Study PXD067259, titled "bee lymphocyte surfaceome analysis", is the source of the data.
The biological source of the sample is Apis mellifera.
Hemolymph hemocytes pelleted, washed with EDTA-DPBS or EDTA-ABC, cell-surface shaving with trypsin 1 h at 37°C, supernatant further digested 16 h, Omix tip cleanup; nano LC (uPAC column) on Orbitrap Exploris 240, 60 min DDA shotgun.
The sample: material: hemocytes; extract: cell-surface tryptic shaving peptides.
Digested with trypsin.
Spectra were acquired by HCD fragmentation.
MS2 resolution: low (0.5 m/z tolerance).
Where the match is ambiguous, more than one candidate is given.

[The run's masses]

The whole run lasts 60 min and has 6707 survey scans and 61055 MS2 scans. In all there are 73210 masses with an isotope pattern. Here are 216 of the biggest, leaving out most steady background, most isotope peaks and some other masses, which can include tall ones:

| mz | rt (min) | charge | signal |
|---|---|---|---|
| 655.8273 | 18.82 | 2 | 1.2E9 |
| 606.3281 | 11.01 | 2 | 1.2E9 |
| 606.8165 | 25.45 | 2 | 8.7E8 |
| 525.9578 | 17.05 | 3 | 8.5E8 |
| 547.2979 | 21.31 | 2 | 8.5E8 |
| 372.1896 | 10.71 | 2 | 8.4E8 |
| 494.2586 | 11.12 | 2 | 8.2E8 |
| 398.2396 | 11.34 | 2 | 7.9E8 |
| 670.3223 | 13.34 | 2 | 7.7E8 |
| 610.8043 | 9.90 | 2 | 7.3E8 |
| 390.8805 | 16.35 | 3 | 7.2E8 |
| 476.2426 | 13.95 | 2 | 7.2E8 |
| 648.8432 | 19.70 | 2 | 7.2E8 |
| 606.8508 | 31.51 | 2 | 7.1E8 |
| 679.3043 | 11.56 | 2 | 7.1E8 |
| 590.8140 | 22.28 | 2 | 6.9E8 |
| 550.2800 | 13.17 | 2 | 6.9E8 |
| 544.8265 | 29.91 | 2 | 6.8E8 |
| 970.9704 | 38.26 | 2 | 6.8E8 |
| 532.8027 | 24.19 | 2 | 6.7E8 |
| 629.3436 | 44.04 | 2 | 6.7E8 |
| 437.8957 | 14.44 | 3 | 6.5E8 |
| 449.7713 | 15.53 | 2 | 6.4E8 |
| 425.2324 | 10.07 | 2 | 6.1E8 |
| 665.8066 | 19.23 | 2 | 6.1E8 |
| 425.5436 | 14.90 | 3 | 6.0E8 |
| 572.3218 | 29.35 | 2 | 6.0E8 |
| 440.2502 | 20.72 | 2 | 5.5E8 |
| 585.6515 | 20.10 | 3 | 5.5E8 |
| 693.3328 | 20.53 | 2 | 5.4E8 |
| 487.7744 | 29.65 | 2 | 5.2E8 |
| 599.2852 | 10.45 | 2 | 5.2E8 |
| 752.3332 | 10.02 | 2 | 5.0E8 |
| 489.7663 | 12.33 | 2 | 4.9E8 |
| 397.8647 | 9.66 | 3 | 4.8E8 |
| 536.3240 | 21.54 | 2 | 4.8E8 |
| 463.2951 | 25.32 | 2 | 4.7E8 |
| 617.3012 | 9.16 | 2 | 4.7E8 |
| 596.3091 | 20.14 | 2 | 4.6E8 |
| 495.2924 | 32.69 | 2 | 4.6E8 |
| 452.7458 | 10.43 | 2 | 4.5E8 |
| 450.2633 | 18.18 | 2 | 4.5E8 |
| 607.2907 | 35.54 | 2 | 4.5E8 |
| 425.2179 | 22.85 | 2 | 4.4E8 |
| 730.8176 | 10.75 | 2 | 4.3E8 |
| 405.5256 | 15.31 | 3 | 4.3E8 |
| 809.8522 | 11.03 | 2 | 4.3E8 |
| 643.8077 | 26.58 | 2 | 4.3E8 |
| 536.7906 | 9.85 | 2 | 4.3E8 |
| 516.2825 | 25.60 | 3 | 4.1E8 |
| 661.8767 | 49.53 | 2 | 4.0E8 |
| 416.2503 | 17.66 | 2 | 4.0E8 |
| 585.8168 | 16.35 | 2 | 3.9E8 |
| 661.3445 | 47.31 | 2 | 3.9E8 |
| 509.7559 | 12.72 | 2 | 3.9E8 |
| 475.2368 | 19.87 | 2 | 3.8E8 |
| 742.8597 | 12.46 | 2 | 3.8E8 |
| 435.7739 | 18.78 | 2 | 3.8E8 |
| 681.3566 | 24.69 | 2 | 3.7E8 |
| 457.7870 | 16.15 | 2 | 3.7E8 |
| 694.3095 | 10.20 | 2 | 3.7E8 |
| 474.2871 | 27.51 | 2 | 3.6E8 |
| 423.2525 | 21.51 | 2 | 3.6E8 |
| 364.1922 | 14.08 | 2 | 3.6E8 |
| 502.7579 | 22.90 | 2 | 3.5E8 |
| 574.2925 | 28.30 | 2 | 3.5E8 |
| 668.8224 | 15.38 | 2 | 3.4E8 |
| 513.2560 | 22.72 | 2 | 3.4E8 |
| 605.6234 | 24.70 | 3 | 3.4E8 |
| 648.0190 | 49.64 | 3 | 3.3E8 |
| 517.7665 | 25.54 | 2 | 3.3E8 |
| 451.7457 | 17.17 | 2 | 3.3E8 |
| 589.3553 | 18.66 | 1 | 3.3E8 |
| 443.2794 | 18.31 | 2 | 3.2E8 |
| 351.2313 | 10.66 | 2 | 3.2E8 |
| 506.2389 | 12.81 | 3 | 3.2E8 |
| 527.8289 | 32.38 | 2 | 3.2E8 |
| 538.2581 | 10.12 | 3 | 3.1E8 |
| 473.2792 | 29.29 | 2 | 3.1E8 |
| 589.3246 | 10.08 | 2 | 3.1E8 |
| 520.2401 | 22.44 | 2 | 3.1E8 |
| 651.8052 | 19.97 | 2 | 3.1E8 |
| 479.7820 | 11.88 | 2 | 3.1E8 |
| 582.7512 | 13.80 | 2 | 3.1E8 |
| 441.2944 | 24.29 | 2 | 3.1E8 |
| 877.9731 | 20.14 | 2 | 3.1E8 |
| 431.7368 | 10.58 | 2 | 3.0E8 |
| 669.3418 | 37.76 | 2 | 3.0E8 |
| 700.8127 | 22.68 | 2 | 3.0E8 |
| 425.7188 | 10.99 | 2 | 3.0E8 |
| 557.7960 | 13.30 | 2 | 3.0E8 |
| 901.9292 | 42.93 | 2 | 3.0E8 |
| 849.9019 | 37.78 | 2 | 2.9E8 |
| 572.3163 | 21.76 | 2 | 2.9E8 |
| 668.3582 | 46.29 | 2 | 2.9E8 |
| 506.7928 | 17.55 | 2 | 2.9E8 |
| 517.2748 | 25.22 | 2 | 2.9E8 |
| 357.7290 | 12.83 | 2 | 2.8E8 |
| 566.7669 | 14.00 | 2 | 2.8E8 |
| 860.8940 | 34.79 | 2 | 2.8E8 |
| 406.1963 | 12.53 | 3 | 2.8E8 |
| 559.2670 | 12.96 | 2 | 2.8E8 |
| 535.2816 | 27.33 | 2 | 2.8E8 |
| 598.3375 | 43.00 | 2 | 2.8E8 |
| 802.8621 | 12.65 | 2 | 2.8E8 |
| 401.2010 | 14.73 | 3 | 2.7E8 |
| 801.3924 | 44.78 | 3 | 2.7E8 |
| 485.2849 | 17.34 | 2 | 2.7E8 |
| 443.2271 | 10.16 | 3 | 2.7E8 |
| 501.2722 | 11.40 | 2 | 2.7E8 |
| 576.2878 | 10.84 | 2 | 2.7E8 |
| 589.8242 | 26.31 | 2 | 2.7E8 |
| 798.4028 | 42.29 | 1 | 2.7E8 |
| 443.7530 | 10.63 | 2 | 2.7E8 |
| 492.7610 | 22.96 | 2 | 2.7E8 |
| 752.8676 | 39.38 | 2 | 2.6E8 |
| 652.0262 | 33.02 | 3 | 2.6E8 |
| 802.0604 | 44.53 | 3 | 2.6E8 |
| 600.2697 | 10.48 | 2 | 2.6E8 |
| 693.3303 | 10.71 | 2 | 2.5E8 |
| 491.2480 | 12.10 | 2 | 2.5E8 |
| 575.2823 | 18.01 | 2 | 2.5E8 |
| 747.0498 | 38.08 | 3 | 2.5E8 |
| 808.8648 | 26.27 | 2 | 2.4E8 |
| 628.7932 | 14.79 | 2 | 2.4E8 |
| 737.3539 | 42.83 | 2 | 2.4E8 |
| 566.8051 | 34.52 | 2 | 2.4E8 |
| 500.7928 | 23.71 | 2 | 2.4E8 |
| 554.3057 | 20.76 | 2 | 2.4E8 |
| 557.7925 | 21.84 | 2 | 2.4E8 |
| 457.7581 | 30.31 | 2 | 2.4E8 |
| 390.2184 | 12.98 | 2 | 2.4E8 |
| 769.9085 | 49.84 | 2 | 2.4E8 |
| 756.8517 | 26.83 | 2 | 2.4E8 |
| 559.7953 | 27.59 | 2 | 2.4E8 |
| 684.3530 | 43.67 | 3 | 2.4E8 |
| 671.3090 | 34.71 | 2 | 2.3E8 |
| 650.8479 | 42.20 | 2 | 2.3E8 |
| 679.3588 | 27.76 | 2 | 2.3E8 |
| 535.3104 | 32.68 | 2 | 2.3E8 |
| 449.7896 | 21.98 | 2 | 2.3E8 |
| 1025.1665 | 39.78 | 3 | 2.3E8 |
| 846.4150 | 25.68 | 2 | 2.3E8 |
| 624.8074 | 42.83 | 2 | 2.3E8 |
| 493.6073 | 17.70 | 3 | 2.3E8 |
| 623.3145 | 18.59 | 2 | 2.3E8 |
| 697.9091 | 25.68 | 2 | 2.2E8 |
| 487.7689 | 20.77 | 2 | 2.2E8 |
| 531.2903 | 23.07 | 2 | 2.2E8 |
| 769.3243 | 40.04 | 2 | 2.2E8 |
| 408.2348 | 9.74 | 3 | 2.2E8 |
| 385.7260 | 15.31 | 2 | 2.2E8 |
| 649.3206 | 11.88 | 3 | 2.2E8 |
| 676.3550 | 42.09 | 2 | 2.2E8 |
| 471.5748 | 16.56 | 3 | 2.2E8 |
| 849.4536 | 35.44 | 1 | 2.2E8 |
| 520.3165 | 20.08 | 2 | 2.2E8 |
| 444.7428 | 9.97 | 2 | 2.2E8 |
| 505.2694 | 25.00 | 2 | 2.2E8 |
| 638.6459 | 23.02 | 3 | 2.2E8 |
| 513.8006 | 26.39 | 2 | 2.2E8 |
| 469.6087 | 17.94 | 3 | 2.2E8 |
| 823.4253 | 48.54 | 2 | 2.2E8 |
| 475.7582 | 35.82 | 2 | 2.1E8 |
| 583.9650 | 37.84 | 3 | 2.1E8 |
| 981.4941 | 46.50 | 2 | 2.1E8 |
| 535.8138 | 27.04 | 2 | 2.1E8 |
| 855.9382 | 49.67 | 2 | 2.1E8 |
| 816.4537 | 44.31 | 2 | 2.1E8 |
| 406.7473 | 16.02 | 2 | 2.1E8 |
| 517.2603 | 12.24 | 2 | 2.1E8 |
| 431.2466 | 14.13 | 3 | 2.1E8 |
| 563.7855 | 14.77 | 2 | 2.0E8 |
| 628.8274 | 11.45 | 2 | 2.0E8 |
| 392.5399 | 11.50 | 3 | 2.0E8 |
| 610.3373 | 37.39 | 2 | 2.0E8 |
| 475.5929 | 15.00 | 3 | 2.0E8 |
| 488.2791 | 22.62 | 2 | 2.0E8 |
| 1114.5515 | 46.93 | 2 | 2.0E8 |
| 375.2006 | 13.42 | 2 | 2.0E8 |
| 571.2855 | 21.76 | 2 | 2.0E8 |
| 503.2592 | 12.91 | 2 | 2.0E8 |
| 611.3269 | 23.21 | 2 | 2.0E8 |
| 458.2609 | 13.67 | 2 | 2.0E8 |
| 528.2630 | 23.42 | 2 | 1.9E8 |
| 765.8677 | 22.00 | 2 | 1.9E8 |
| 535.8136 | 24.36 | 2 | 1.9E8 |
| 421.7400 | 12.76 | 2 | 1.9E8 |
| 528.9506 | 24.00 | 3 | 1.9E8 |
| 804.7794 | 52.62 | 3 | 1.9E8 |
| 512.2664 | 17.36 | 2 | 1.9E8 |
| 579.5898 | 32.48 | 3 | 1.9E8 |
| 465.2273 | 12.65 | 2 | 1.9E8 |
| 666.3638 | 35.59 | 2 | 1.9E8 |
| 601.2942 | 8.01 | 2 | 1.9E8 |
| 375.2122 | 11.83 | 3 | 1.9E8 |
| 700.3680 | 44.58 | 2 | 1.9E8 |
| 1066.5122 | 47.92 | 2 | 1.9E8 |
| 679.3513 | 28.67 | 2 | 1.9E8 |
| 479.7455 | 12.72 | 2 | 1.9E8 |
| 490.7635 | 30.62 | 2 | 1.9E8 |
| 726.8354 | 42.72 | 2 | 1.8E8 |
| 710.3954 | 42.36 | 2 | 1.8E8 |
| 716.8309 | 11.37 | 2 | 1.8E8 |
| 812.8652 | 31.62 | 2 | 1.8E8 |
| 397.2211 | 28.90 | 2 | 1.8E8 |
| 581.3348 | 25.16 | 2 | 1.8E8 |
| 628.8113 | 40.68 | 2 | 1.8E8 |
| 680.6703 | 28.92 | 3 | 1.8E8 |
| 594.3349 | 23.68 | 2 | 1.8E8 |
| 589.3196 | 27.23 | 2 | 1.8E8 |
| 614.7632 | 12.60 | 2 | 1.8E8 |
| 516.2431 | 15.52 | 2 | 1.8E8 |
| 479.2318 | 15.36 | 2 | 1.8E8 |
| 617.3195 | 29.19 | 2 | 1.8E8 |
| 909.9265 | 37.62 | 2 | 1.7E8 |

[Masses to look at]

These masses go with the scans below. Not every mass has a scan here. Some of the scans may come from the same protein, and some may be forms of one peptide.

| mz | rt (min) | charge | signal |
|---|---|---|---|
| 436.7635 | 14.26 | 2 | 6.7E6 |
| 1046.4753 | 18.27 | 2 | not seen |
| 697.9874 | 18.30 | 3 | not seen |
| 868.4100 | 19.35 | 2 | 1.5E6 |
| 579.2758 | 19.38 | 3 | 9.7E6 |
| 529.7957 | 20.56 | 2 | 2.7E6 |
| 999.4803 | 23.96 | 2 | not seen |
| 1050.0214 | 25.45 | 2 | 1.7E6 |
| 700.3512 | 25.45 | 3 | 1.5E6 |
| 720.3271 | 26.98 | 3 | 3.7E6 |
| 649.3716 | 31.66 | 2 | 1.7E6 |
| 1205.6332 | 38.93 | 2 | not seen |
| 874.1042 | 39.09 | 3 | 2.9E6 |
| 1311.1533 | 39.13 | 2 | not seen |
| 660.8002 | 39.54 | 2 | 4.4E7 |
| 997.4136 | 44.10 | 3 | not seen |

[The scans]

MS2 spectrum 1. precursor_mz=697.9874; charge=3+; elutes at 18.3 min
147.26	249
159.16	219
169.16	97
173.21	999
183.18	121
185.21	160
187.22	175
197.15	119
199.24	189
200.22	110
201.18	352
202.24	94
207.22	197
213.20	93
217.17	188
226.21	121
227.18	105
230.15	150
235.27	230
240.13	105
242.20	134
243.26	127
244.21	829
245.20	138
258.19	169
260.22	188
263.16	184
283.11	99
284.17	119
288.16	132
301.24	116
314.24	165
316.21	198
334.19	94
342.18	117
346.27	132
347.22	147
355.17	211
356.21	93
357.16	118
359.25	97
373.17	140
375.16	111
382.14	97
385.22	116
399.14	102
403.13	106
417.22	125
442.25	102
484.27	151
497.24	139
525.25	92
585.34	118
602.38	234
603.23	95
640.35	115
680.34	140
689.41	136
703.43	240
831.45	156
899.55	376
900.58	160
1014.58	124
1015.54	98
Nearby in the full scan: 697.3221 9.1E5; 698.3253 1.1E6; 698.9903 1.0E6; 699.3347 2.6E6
Peak identities:
147.26 → y1+
159.16 → W immonium
173.21 → a2+
183.18 → b2-H2O+
201.18 → b2+
226.21 → y2-H2O+
244.21 → y2+
288.16 → a3+
316.21 → b3+
373.17 → y3+
417.22 → b4+
484.27 → y4-NH3+
585.34 → b5-H2O+ or y5-NH3+
602.38 → y5+
703.43 → y6+
831.45 → y7+
Leading candidate: SIDTWTGNEEQQTTQEPK
Chance of being right: 99%
Other contenders: none
Protein: Protein lingerer isoform X1 (LOC413433, A0A7M7L6C8)

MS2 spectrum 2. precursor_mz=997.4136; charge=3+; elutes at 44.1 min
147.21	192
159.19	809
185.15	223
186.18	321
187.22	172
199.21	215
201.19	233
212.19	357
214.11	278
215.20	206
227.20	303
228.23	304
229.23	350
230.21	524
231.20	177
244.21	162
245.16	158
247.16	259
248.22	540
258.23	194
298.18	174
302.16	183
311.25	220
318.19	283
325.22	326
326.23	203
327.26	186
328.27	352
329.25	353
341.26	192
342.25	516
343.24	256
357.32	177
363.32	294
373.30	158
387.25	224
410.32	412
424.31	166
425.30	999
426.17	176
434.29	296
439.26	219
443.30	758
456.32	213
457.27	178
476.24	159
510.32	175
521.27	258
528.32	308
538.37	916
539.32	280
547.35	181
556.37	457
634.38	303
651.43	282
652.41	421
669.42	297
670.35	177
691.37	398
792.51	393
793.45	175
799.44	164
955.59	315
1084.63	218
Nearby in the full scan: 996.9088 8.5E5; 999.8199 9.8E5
Peak identities:
147.21 → y1+
159.19 → W immonium
247.16 → b2+
248.22 → y2+
318.19 → b3+
363.32 → y3+
434.29 → y4+
476.24 → a4+
547.35 → y5+
634.38 → y6+
691.37 → y7+
792.51 → y8+
793.45 → y8+ iso1
955.59 → y9+
1084.63 → y10+
Leading candidate: MDAWNNLDSAEDWDNEEYTGSLADTK
Chance of being right: 90%
Other contenders: none
Protein: Protein lingerer isoform X1 (LOC413433, A0A7M7L6C8)

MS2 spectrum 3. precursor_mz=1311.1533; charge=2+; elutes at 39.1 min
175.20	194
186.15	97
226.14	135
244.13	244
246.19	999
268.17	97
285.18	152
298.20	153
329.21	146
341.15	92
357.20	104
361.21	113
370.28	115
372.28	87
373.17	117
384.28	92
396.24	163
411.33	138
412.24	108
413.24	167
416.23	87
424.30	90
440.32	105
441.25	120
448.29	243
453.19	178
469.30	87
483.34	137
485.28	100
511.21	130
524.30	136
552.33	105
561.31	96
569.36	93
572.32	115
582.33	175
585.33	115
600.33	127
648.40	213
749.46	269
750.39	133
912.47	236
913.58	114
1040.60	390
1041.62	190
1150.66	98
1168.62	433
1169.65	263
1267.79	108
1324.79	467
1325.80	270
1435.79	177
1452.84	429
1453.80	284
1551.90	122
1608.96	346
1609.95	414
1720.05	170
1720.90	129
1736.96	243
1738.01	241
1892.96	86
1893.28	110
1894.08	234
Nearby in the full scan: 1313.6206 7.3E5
Peak identities:
175.20 → y1+
226.14 → b3-H2O+
244.13 → b3+
246.19 → y2+
329.21 → a4+
357.20 → b4+
361.21 → y3+
416.23 → a5+
448.29 → y4+
483.34 → b6-H2O+
561.31 → y5+
572.32 → a7+
582.33 → b7-H2O+
600.33 → b7+
648.40 → y6+
749.46 → y7+
750.39 → y7+ iso1
912.47 → y8+
913.58 → y8+ iso1
1040.60 → y10+
1150.66 → b13-H2O+ or y11-H2O+
1168.62 → y11+ or b13+
1267.79 → y12+
1324.79 → y13+
1325.80 → y13+ iso1
1435.79 → b16-NH3+ or y14-NH3+
1452.84 → y14+ or b16+
1551.90 → y15+
1608.96 → y16+
1609.95 → a18+
1736.96 → y17+
1738.01 → y17+ iso1
1892.96 → y19+
Leading candidate: GDALSGVQGVQGVQGVQGAYTSISDAR as its M+1 isotope
Chance of being right: 98%
Other contenders: none
Protein: Protein lingerer isoform X1 (LOC413433, A0A7M7L6C8)

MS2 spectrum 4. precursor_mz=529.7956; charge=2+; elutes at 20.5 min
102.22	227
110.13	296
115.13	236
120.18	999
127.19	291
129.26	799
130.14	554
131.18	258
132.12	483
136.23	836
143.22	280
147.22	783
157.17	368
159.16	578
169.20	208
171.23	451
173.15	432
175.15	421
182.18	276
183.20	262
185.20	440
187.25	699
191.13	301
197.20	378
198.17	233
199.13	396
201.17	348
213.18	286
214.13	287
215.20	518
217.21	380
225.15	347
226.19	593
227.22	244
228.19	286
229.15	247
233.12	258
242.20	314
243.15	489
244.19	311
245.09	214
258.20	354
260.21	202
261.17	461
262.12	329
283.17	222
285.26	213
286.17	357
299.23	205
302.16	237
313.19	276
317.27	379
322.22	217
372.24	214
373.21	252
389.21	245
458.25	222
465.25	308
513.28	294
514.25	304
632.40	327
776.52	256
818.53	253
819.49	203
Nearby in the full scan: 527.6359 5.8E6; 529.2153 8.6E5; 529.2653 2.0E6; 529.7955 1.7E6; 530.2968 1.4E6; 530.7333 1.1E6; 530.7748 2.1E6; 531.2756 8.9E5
Peak identities:
102.22 → a1+
147.22 → y1+
243.15 → y2-H2O+
258.20 → b2+
261.17 → y2+
317.27 → a3+
322.22 → y6++
465.25 → y9++
513.28 → b5+
Leading candidate: EKSAPSVVNK
Chance of being right: 70%
Other contenders: other (30%)
Protein: Cadherin-related tumor suppressor isoform X1 (LOC410009, A0A7M7L4V9), if the peptide is right

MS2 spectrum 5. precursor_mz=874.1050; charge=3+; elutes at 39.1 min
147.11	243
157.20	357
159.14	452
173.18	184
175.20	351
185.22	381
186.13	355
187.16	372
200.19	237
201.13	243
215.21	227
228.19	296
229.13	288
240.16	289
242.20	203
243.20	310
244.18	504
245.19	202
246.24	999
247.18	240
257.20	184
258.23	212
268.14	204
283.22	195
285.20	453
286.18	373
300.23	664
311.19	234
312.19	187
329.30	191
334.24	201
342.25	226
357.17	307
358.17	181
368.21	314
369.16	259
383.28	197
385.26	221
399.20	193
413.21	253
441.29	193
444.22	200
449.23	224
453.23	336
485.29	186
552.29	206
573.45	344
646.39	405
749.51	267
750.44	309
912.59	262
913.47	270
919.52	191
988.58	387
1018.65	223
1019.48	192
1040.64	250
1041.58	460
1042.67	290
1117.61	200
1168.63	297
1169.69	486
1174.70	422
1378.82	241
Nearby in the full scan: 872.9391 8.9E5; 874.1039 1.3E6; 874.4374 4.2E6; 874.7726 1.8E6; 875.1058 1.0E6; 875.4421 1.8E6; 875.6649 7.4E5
Peak identities:
157.20 → y1-H2O+
173.18 → b2+
175.20 → y1+
228.19 → y2-H2O+
244.18 → b3+
246.24 → y2+
357.17 → b4+
444.22 → b5+
749.51 → y7+
912.59 → y8+
1040.64 → y10+
1041.58 → a12+
1168.63 → y11+ or b13+
Leading candidate: GDALSGVQGVQGVQGVQGAYTSISDAR
Chance of being right: 90%
Other contenders: none
Protein: Protein lingerer isoform X1 (LOC413433, A0A7M7L6C8)

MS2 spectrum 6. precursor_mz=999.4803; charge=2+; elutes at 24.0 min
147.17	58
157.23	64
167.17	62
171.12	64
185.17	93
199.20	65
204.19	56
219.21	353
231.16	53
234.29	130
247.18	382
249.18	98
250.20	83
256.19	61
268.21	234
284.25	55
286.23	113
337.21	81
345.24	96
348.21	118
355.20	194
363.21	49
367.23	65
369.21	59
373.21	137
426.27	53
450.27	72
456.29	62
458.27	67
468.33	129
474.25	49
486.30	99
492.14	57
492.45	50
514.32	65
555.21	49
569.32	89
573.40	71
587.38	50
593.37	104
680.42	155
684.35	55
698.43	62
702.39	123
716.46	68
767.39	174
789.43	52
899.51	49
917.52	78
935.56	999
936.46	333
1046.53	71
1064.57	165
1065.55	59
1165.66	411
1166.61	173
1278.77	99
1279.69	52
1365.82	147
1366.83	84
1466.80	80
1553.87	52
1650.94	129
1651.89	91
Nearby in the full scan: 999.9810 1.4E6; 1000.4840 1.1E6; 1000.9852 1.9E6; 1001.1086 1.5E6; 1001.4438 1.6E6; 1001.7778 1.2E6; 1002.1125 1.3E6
Peak identities:
147.17 → y1+
219.21 → a2+
234.29 → y2+
247.18 → b2+
345.24 → y3-H2O+
348.21 → b3+
363.21 → y3+
468.33 → y9++
474.25 → y4-H2O+
492.45 → y4+
514.32 → b5-H2O+
593.37 → y5+
680.42 → y6+
702.39 → b7-H2O+
767.39 → y7+
917.52 → y9-H2O+
935.56 → y9+
936.46 → y9+ iso1
1046.53 → y10-H2O+
1064.57 → y10+
1065.55 → y10+ iso1
1165.66 → y11+
1166.61 → y11+ iso1
1278.77 → y12+
1279.69 → y12+ iso1
1365.82 → y13+
1366.83 → y13+ iso1
1466.80 → y14+
1553.87 → y15+
1650.94 → y16+
1651.89 → y16+ iso1
Leading candidate: VFTPSTSITEPASSTEESK
Chance of being right: 99%
Other contenders: none
Protein: Protein lingerer isoform X1 (LOC413433, A0A7M7L6C8)

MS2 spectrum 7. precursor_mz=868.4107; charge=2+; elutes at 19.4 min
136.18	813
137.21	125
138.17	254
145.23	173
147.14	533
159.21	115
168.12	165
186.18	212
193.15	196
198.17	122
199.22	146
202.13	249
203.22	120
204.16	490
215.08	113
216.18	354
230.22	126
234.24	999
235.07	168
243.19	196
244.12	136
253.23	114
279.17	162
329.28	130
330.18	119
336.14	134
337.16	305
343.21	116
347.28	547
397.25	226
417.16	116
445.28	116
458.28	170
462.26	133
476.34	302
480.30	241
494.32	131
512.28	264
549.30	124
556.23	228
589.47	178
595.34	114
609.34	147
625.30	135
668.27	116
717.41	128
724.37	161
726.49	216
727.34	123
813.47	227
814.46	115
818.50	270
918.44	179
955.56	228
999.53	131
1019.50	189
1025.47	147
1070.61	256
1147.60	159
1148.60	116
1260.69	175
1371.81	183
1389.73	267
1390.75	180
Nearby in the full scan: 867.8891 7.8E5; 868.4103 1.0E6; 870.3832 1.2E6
Peak identities:
136.18 → Y immonium
145.23 → b2+
147.14 → y1+
202.13 → b3+
216.18 → y2-H2O+
234.24 → y2+
329.28 → y3-H2O+
337.16 → a4+
347.28 → y3+
458.28 → y4-H2O+
462.26 → b5-H2O+
476.34 → y4+
480.30 → b5+
549.30 → b6-H2O+
589.47 → y5+
717.41 → y6+
818.50 → y7+
918.44 → b9+
955.56 → y8+
1019.50 → b10+
1070.61 → y9+
1147.60 → b11+
1148.60 → b11+ iso1
1260.69 → b12+
1371.81 → y12+
1389.73 → b13+
1390.75 → b13+ iso1
Leading candidate: SGGYDSVDHTQIELSK
Chance of being right: 99%
Other contenders: none
Protein: Protein NipSnap (409442, A0A7M7H2P4)

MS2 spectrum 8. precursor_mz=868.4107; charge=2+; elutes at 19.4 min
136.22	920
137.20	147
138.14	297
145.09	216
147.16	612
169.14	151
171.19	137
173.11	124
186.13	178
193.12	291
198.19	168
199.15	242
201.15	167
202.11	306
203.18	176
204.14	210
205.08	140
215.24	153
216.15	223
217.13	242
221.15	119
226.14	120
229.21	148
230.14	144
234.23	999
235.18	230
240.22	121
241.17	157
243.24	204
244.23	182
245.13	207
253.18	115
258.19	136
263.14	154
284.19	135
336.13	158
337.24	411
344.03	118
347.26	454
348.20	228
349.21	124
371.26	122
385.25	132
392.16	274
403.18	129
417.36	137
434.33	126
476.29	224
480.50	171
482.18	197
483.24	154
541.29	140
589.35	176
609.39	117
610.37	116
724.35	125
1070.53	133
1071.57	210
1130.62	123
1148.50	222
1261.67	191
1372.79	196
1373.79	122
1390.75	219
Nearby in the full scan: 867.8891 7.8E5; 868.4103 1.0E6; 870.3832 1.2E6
Same precursor as scan 7 and at about the same time. Shared peaks include that scan's b2+, b3+, y1+, y2+, y3+, y4+, y5+ and y9+.
Peak identities:
136.22 → Y immonium
145.09 → b2+
147.16 → y1+
202.11 → b3+
216.15 → y2-H2O+
217.13 → y2-NH3+
234.23 → y2+
337.24 → a4+
347.26 → y3+
476.29 → y4+
589.35 → y5+
1070.53 → y9+
Leading candidate: SGGYDSVDHTQIELSK
Chance of being right: 99%
Other contenders: none
Protein: Protein NipSnap (409442, A0A7M7H2P4)

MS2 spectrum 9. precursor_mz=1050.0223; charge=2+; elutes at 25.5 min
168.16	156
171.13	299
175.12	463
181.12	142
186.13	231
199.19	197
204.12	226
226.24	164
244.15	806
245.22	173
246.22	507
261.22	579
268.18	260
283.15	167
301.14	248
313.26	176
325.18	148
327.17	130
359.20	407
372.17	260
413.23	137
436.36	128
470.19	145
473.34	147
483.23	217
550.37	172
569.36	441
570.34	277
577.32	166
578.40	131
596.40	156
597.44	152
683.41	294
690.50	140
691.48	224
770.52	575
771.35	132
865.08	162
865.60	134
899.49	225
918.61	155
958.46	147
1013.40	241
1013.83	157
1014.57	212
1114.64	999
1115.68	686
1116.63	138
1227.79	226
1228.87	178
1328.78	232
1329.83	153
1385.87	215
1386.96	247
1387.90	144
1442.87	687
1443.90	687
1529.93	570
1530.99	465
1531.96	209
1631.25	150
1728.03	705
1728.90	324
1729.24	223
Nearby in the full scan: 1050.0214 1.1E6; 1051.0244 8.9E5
Peak identities:
175.12 → y1+
226.24 → b3-H2O+
244.15 → b3+
246.22 → y2+
359.20 → y3+
372.17 → b4+
569.36 → y5+
683.41 → y6+
770.52 → y7+
899.49 → y8+
1013.40 → y9+
1114.64 → y10+
1115.68 → y10+ iso1
1227.79 → y11+
1228.87 → y11+ iso1
1328.78 → y12+
1329.83 → y12+ iso1
1385.87 → y13+
1442.87 → y14+
1443.90 → y14+ iso1
1529.93 → y15+
1530.99 → y15+ iso1
1728.03 → y17+
1728.90 → y17+ iso1
Leading candidate: AGDQPTSGGTITNESNPILAR
Chance of being right: 99%
Other contenders: none
Protein: Suppressor protein SRP40 (408416, A0A7M7R2F7)

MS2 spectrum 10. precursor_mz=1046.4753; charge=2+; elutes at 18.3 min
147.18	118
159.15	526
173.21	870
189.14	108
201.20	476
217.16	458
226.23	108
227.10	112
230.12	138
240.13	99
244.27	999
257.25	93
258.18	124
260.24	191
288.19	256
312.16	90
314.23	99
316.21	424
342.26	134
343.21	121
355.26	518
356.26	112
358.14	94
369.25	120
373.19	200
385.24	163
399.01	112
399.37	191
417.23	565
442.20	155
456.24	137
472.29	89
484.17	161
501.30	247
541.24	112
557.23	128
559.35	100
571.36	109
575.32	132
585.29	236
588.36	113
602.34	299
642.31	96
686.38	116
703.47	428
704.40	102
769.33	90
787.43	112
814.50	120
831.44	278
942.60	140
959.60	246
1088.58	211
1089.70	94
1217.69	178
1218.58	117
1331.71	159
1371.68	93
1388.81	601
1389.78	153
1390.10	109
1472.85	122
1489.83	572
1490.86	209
The same neutral mass as scan 1, at another charge and at about the same time. Shared peaks include that scan's b3+, b4+, y1+, y2+, y3+, y5+, y6+ and y7+.
Peak identities:
147.18 → y1+
159.15 → W immonium
173.21 → a2+
201.20 → b2+
226.23 → y2-H2O+
244.27 → y2+
288.19 → a3+
316.21 → b3+
355.26 → y3-H2O+
373.19 → y3+
417.23 → b4+
501.30 → y4+
575.32 → a5+
585.29 → b5-H2O+
602.34 → y5+
686.38 → b6-H2O+ or y6-NH3+
703.47 → y6+
704.40 → b6+
814.50 → y7-NH3+
831.44 → y7+
942.60 → y8-NH3+
959.60 → y8+
1088.58 → y9+
1089.70 → y9+ iso1
1217.69 → y10+
1218.58 → y10+ iso1
1331.71 → y11+
1371.68 → b12-H2O+ or y12-NH3+
1388.81 → y12+
1389.78 → y12+ iso1
1489.83 → y13+
1490.86 → y13+ iso1
Leading candidate: SIDTWTGNEEQQTTQEPK
Chance of being right: 99%
Other contenders: none
Protein: Protein lingerer isoform X1 (LOC413433, A0A7M7L6C8)

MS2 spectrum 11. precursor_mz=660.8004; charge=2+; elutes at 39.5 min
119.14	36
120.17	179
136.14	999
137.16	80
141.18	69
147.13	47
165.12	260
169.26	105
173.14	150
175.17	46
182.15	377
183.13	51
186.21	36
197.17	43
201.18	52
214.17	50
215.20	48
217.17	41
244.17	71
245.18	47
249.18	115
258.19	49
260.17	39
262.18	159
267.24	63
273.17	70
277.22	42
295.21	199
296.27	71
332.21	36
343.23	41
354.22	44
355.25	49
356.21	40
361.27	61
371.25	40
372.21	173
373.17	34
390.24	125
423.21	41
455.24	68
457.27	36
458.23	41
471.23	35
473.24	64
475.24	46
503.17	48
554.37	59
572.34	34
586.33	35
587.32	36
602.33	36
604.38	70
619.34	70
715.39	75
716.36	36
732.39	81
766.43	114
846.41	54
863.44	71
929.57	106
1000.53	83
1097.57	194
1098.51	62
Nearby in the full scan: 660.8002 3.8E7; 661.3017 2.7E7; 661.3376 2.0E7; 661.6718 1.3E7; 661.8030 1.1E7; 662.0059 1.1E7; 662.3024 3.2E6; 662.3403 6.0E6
Peak identities: no ion series assigned
Leading candidate: none found

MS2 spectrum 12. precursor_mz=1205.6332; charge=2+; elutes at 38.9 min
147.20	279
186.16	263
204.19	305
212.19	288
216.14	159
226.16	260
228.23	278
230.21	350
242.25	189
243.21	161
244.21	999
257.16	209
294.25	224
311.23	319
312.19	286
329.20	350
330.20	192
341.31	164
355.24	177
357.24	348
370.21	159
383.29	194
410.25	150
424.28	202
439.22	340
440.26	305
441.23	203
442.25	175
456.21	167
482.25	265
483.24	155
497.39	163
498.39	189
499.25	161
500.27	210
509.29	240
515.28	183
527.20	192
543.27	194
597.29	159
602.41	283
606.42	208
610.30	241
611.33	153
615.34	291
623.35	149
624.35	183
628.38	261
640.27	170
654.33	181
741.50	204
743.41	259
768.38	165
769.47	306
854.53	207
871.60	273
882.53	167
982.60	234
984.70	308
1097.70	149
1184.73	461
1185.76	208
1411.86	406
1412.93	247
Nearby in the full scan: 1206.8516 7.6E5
Peak identities:
147.20 → y1+
212.19 → b2-H2O+
226.16 → y2-H2O+
230.21 → b2+
244.21 → y2+
311.23 → b3-H2O+
329.20 → b3+
357.24 → y3+
439.22 → b4-H2O+
527.20 → b5-NH3+
615.34 → y5+
640.27 → b6-H2O+
743.41 → y6+
768.38 → b7-H2O+
769.47 → b7-NH3+
854.53 → y7-NH3+
871.60 → y7+
882.53 → b8-H2O+
982.60 → b9-NH3+
984.70 → y8+
1097.70 → y9+
1184.73 → y10+
1185.76 → y10+ iso1
1411.86 → y12+
1412.93 → y12+ iso1
Leading candidate: QTVQSNQNVNLSLLQQEELPK
Chance of being right: 99%
Other contenders: none
Protein: Protein lingerer isoform X1 (LOC413433, A0A7M7L6C8)

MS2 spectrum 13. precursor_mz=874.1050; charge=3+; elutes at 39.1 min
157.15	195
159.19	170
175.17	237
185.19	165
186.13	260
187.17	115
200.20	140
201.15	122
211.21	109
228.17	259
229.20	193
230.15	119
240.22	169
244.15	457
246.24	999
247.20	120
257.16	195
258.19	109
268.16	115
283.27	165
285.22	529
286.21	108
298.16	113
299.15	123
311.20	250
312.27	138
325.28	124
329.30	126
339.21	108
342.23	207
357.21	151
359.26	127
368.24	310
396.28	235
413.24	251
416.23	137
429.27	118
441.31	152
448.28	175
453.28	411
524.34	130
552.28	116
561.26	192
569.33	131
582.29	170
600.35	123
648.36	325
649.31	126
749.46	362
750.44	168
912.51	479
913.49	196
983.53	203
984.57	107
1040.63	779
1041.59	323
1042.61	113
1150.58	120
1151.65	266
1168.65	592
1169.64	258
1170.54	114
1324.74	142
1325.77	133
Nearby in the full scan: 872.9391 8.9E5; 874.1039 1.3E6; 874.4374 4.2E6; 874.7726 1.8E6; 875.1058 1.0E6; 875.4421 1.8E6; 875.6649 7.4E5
The same precursor as scan 5 and at about the same time. Recurring here: scan 5's b3+, b4+, y1+, y2+, y7+, y8+ and y10+.
Peak identities:
157.15 → y1-H2O+
175.17 → y1+
228.17 → y2-H2O+
244.15 → b3+
246.24 → y2+
339.21 → b4-H2O+
357.21 → b4+
416.23 → a5+
448.28 → y4+
561.26 → y5+
582.29 → b7-H2O+
600.35 → b7+
648.36 → y6+
649.31 → y6+ iso1
749.46 → y7+
750.44 → y7+ iso1
912.51 → y8+
913.49 → y8+ iso1
983.53 → y9+
1040.63 → y10+
1041.59 → y10+ iso1
1151.65 → b13-NH3+ or y11-NH3+
1168.65 → y11+
1169.64 → y11+ iso1
1324.74 → y13+
1325.77 → y13+ iso1
Leading candidate: GDALSGVQGVQGVQGVQGAYTSISDAR
Chance of being right: 99%
Other contenders: none
Protein: Protein lingerer isoform X1 (LOC413433, A0A7M7L6C8)

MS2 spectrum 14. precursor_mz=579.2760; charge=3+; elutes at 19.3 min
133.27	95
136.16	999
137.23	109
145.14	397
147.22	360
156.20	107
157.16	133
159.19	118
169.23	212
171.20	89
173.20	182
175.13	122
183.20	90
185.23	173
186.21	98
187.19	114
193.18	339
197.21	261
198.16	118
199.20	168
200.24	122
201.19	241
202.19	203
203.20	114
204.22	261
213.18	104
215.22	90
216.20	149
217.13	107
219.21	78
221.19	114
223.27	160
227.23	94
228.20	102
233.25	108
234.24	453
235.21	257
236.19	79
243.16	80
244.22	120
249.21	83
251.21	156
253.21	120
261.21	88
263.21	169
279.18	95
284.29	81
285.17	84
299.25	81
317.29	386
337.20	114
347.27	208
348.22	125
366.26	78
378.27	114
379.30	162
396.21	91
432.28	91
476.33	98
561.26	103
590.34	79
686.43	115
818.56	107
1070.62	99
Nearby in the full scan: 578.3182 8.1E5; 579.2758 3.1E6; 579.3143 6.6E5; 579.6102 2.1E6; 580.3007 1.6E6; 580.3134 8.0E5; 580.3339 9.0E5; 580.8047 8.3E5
The same neutral mass as scan 7, at another charge and at about the same time. The peaks in common include that scan's b2+, y1+, y2+, y3+, y4+, y7+ and y9+.
Peak identities:
136.16 → Y immonium
145.14 → b2+
147.22 → y1+
216.20 → y2-H2O+
234.24 → y2+
337.20 → a4+
347.27 → y3+
476.33 → y4+
686.43 → y12++ or b13-H2O++
818.56 → y7+
1070.62 → y9+
Leading candidate: SGGYDSVDHTQIELSK
Chance of being right: 99%
Other contenders: none
Protein: Protein NipSnap (409442, A0A7M7H2P4)

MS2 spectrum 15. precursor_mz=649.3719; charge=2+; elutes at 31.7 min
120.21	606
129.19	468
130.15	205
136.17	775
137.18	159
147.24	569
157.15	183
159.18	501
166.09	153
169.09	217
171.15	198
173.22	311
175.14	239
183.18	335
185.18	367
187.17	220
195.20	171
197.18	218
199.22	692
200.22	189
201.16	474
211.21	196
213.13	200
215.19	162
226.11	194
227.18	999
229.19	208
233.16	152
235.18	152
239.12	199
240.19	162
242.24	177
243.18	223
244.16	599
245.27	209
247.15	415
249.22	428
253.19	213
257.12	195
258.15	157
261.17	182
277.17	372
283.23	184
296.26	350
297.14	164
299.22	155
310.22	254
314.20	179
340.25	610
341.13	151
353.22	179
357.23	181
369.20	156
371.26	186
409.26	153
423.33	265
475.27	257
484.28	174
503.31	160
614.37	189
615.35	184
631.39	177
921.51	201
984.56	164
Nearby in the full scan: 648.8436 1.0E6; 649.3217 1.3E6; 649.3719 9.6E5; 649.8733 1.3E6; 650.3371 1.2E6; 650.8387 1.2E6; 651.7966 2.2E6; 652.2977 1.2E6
Against scan 12, the neutral mass is about 1112.52 Da lighter. Recurring here: scan 12's y1+, y2+, y3+ and y8+.
Peak identities:
129.19 → y1-H2O+
147.24 → y1+
173.22 → a2+
183.18 → b2-H2O+
201.16 → b2+
226.11 → y2-H2O+
244.16 → y2+
296.26 → b3-H2O+
314.20 → b3+
357.23 → y3+
409.26 → b4-H2O+
984.56 → y8+
Leading candidate: LSLLQQEELPK
Chance of being right: 99%
Other contenders: none
Protein: Protein lingerer isoform X1 (LOC413433, A0A7M7L6C8)

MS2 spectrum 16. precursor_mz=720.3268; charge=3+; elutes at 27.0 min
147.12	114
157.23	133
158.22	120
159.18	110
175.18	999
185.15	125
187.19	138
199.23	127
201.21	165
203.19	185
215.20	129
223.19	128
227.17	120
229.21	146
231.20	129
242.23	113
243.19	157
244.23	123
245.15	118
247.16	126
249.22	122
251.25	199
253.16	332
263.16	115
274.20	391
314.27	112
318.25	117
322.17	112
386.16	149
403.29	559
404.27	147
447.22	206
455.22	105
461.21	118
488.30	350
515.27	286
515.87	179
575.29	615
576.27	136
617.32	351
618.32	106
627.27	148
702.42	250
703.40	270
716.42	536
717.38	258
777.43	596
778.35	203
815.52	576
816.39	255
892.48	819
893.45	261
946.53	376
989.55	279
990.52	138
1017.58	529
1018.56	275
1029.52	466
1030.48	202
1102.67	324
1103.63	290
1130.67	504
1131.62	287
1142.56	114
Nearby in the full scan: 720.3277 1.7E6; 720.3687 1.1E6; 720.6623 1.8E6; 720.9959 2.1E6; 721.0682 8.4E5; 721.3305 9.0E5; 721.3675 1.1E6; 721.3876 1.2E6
Peak identities:
157.23 → y1-H2O+
175.18 → y1+
187.19 → b3++
227.17 → b2-NH3+
403.29 → y3+
404.27 → y3+ iso1
488.30 → b4+
515.27 → y9++ or y14+++
575.29 → y5+
576.27 → y5+ iso1
617.32 → b5+
618.32 → b5+ iso1
716.42 → b6+
717.38 → b6+ iso1
777.43 → y7+
778.35 → y7+ iso1
815.52 → b7+
816.39 → b7+ iso1
892.48 → y8+
893.45 → y8+ iso1
946.53 → b8+
1017.58 → b9+
1018.56 → b9+ iso1
1029.52 → y9+
1030.48 → y9+ iso1
1130.67 → b10+
1131.62 → b10+ iso1
1142.56 → y10+
Leading candidate: RSEDEVVMALHDSDGDLDR
Chance of being right: 99%
Other contenders: none
Protein: Protein lingerer isoform X1 (LOC413433, A0A7M7L6C8)

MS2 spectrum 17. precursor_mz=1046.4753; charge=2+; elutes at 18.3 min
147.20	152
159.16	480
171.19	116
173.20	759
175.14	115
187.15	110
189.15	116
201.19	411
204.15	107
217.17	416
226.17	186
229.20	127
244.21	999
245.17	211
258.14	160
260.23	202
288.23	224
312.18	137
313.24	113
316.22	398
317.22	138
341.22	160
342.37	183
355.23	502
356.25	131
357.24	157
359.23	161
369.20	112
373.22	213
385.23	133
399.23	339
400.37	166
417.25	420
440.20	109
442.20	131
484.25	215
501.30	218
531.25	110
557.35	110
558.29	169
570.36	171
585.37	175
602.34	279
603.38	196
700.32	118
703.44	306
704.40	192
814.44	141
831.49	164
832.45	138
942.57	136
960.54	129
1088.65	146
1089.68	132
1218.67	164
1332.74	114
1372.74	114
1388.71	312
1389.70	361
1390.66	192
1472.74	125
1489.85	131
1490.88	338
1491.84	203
Same precursor as scan 10 and at about the same time. Shared peaks include that scan's y3+, y4+, y5+, y6+, y7+, y9+, y12+ and y13+.
Peak identities:
147.20 → y1+
159.16 → W immonium
173.20 → a2+
201.19 → b2+
226.17 → y2-H2O+
244.21 → y2+
288.23 → a3+
316.22 → b3+
355.23 → y3-H2O+
373.22 → y3+
399.23 → b4-H2O+
417.25 → b4+
484.25 → y4-NH3+
501.30 → y4+
585.37 → b5-H2O+ or y5-NH3+
602.34 → y5+
603.38 → b5+
703.44 → y6+
704.40 → b6+
814.44 → y7-NH3+
831.49 → y7+
942.57 → y8-NH3+
1088.65 → y9+
1388.71 → y12+
1389.70 → b12+
1390.66 → b12+ iso1
1472.74 → b13-H2O+ or y13-NH3+
1489.85 → y13+
1490.88 → b13+
1491.84 → b13+ iso1
Leading candidate: SIDTWTGNEEQQTTQEPK
Chance of being right: 99%
Other contenders: none
Protein: Protein lingerer isoform X1 (LOC413433, A0A7M7L6C8)

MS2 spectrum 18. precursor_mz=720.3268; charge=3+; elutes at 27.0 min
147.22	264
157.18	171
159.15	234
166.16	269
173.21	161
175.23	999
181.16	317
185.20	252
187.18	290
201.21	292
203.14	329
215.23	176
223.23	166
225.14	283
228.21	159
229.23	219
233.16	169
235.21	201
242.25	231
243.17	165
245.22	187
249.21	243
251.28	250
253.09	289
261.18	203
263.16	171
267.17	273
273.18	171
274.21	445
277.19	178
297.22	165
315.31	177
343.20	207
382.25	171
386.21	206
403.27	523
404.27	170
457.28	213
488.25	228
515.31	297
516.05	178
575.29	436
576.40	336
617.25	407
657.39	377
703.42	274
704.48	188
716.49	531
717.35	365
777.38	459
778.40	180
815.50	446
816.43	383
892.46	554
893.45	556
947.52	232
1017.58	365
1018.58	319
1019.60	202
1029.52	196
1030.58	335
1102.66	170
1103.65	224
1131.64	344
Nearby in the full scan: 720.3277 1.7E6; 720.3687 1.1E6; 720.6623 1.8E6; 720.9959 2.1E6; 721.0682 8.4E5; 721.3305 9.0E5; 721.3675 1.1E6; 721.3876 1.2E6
Same precursor as scan 16 and at about the same time. Shared peaks include scan 16's b7+, b9+, y1+, y3+, y5+, y7+, y8+ and y9+.
Peak identities:
157.18 → y1-H2O+
175.23 → y1+
187.18 → b3++
273.18 → y2-NH3+
403.27 → y3+
404.27 → y3+ iso1
488.25 → b4+
515.31 → y9++ or y14+++
575.29 → y5+
617.25 → b5+
716.49 → b6+
777.38 → y7+
778.40 → y7+ iso1
815.50 → b7+
892.46 → y8+
1017.58 → b9+
1029.52 → y9+
Leading candidate: RSEDEVVMALHDSDGDLDR
Chance of being right: 99%
Other contenders: none
Protein: Protein lingerer isoform X1 (LOC413433, A0A7M7L6C8)

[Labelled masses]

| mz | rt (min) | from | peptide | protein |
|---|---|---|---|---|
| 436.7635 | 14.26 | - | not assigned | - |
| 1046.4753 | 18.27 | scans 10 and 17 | SIDTWTGNEEQQTTQEPK | Protein lingerer isoform X1 (A0A7M7L6C8) |
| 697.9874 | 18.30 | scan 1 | SIDTWTGNEEQQTTQEPK | Protein lingerer isoform X1 (A0A7M7L6C8) |
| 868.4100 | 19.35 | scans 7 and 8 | SGGYDSVDHTQIELSK | Protein NipSnap (A0A7M7H2P4) |
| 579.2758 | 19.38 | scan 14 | SGGYDSVDHTQIELSK | Protein NipSnap (A0A7M7H2P4) |
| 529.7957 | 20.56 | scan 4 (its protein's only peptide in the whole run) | EKSAPSVVNK (uncertain) | Cadherin-related tumor suppressor isoform X1 (A0A7M7L4V9), if the peptide is right (rests on one peptide) |
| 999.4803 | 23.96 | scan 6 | VFTPSTSITEPASSTEESK | Protein lingerer isoform X1 (A0A7M7L6C8) |
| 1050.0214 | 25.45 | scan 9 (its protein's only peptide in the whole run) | AGDQPTSGGTITNESNPILAR | Suppressor protein SRP40 (A0A7M7R2F7) (rests on one peptide) |
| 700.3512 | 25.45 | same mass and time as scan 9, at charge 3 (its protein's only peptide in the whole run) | AGDQPTSGGTITNESNPILAR | Suppressor protein SRP40 (A0A7M7R2F7) (rests on one peptide) |
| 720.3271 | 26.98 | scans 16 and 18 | RSEDEVVMALHDSDGDLDR | Protein lingerer isoform X1 (A0A7M7L6C8) |
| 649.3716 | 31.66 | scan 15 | LSLLQQEELPK | Protein lingerer isoform X1 (A0A7M7L6C8) |
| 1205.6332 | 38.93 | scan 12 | QTVQSNQNVNLSLLQQEELPK | Protein lingerer isoform X1 (A0A7M7L6C8) |
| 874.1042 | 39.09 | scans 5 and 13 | GDALSGVQGVQGVQGVQGAYTSISDAR | Protein lingerer isoform X1 (A0A7M7L6C8) |
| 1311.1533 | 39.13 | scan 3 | GDALSGVQGVQGVQGVQGAYTSISDAR as its M+1 isotope | Protein lingerer isoform X1 (A0A7M7L6C8) |
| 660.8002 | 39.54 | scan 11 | not assigned | - |
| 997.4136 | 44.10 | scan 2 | MDAWNNLDSAEDWDNEEYTGSLADTK | Protein lingerer isoform X1 (A0A7M7L6C8) |

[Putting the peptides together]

- Scans 1, 2, 3, 5, 6, 10, 12, 13, 15, 16, 17 and 18: 7 peptides of Protein lingerer isoform X1 (LOC413433, A0A7M7L6C8). These scans cover residues 80-98, 231-293, 298-318 and 880-906 of its 1139 residues.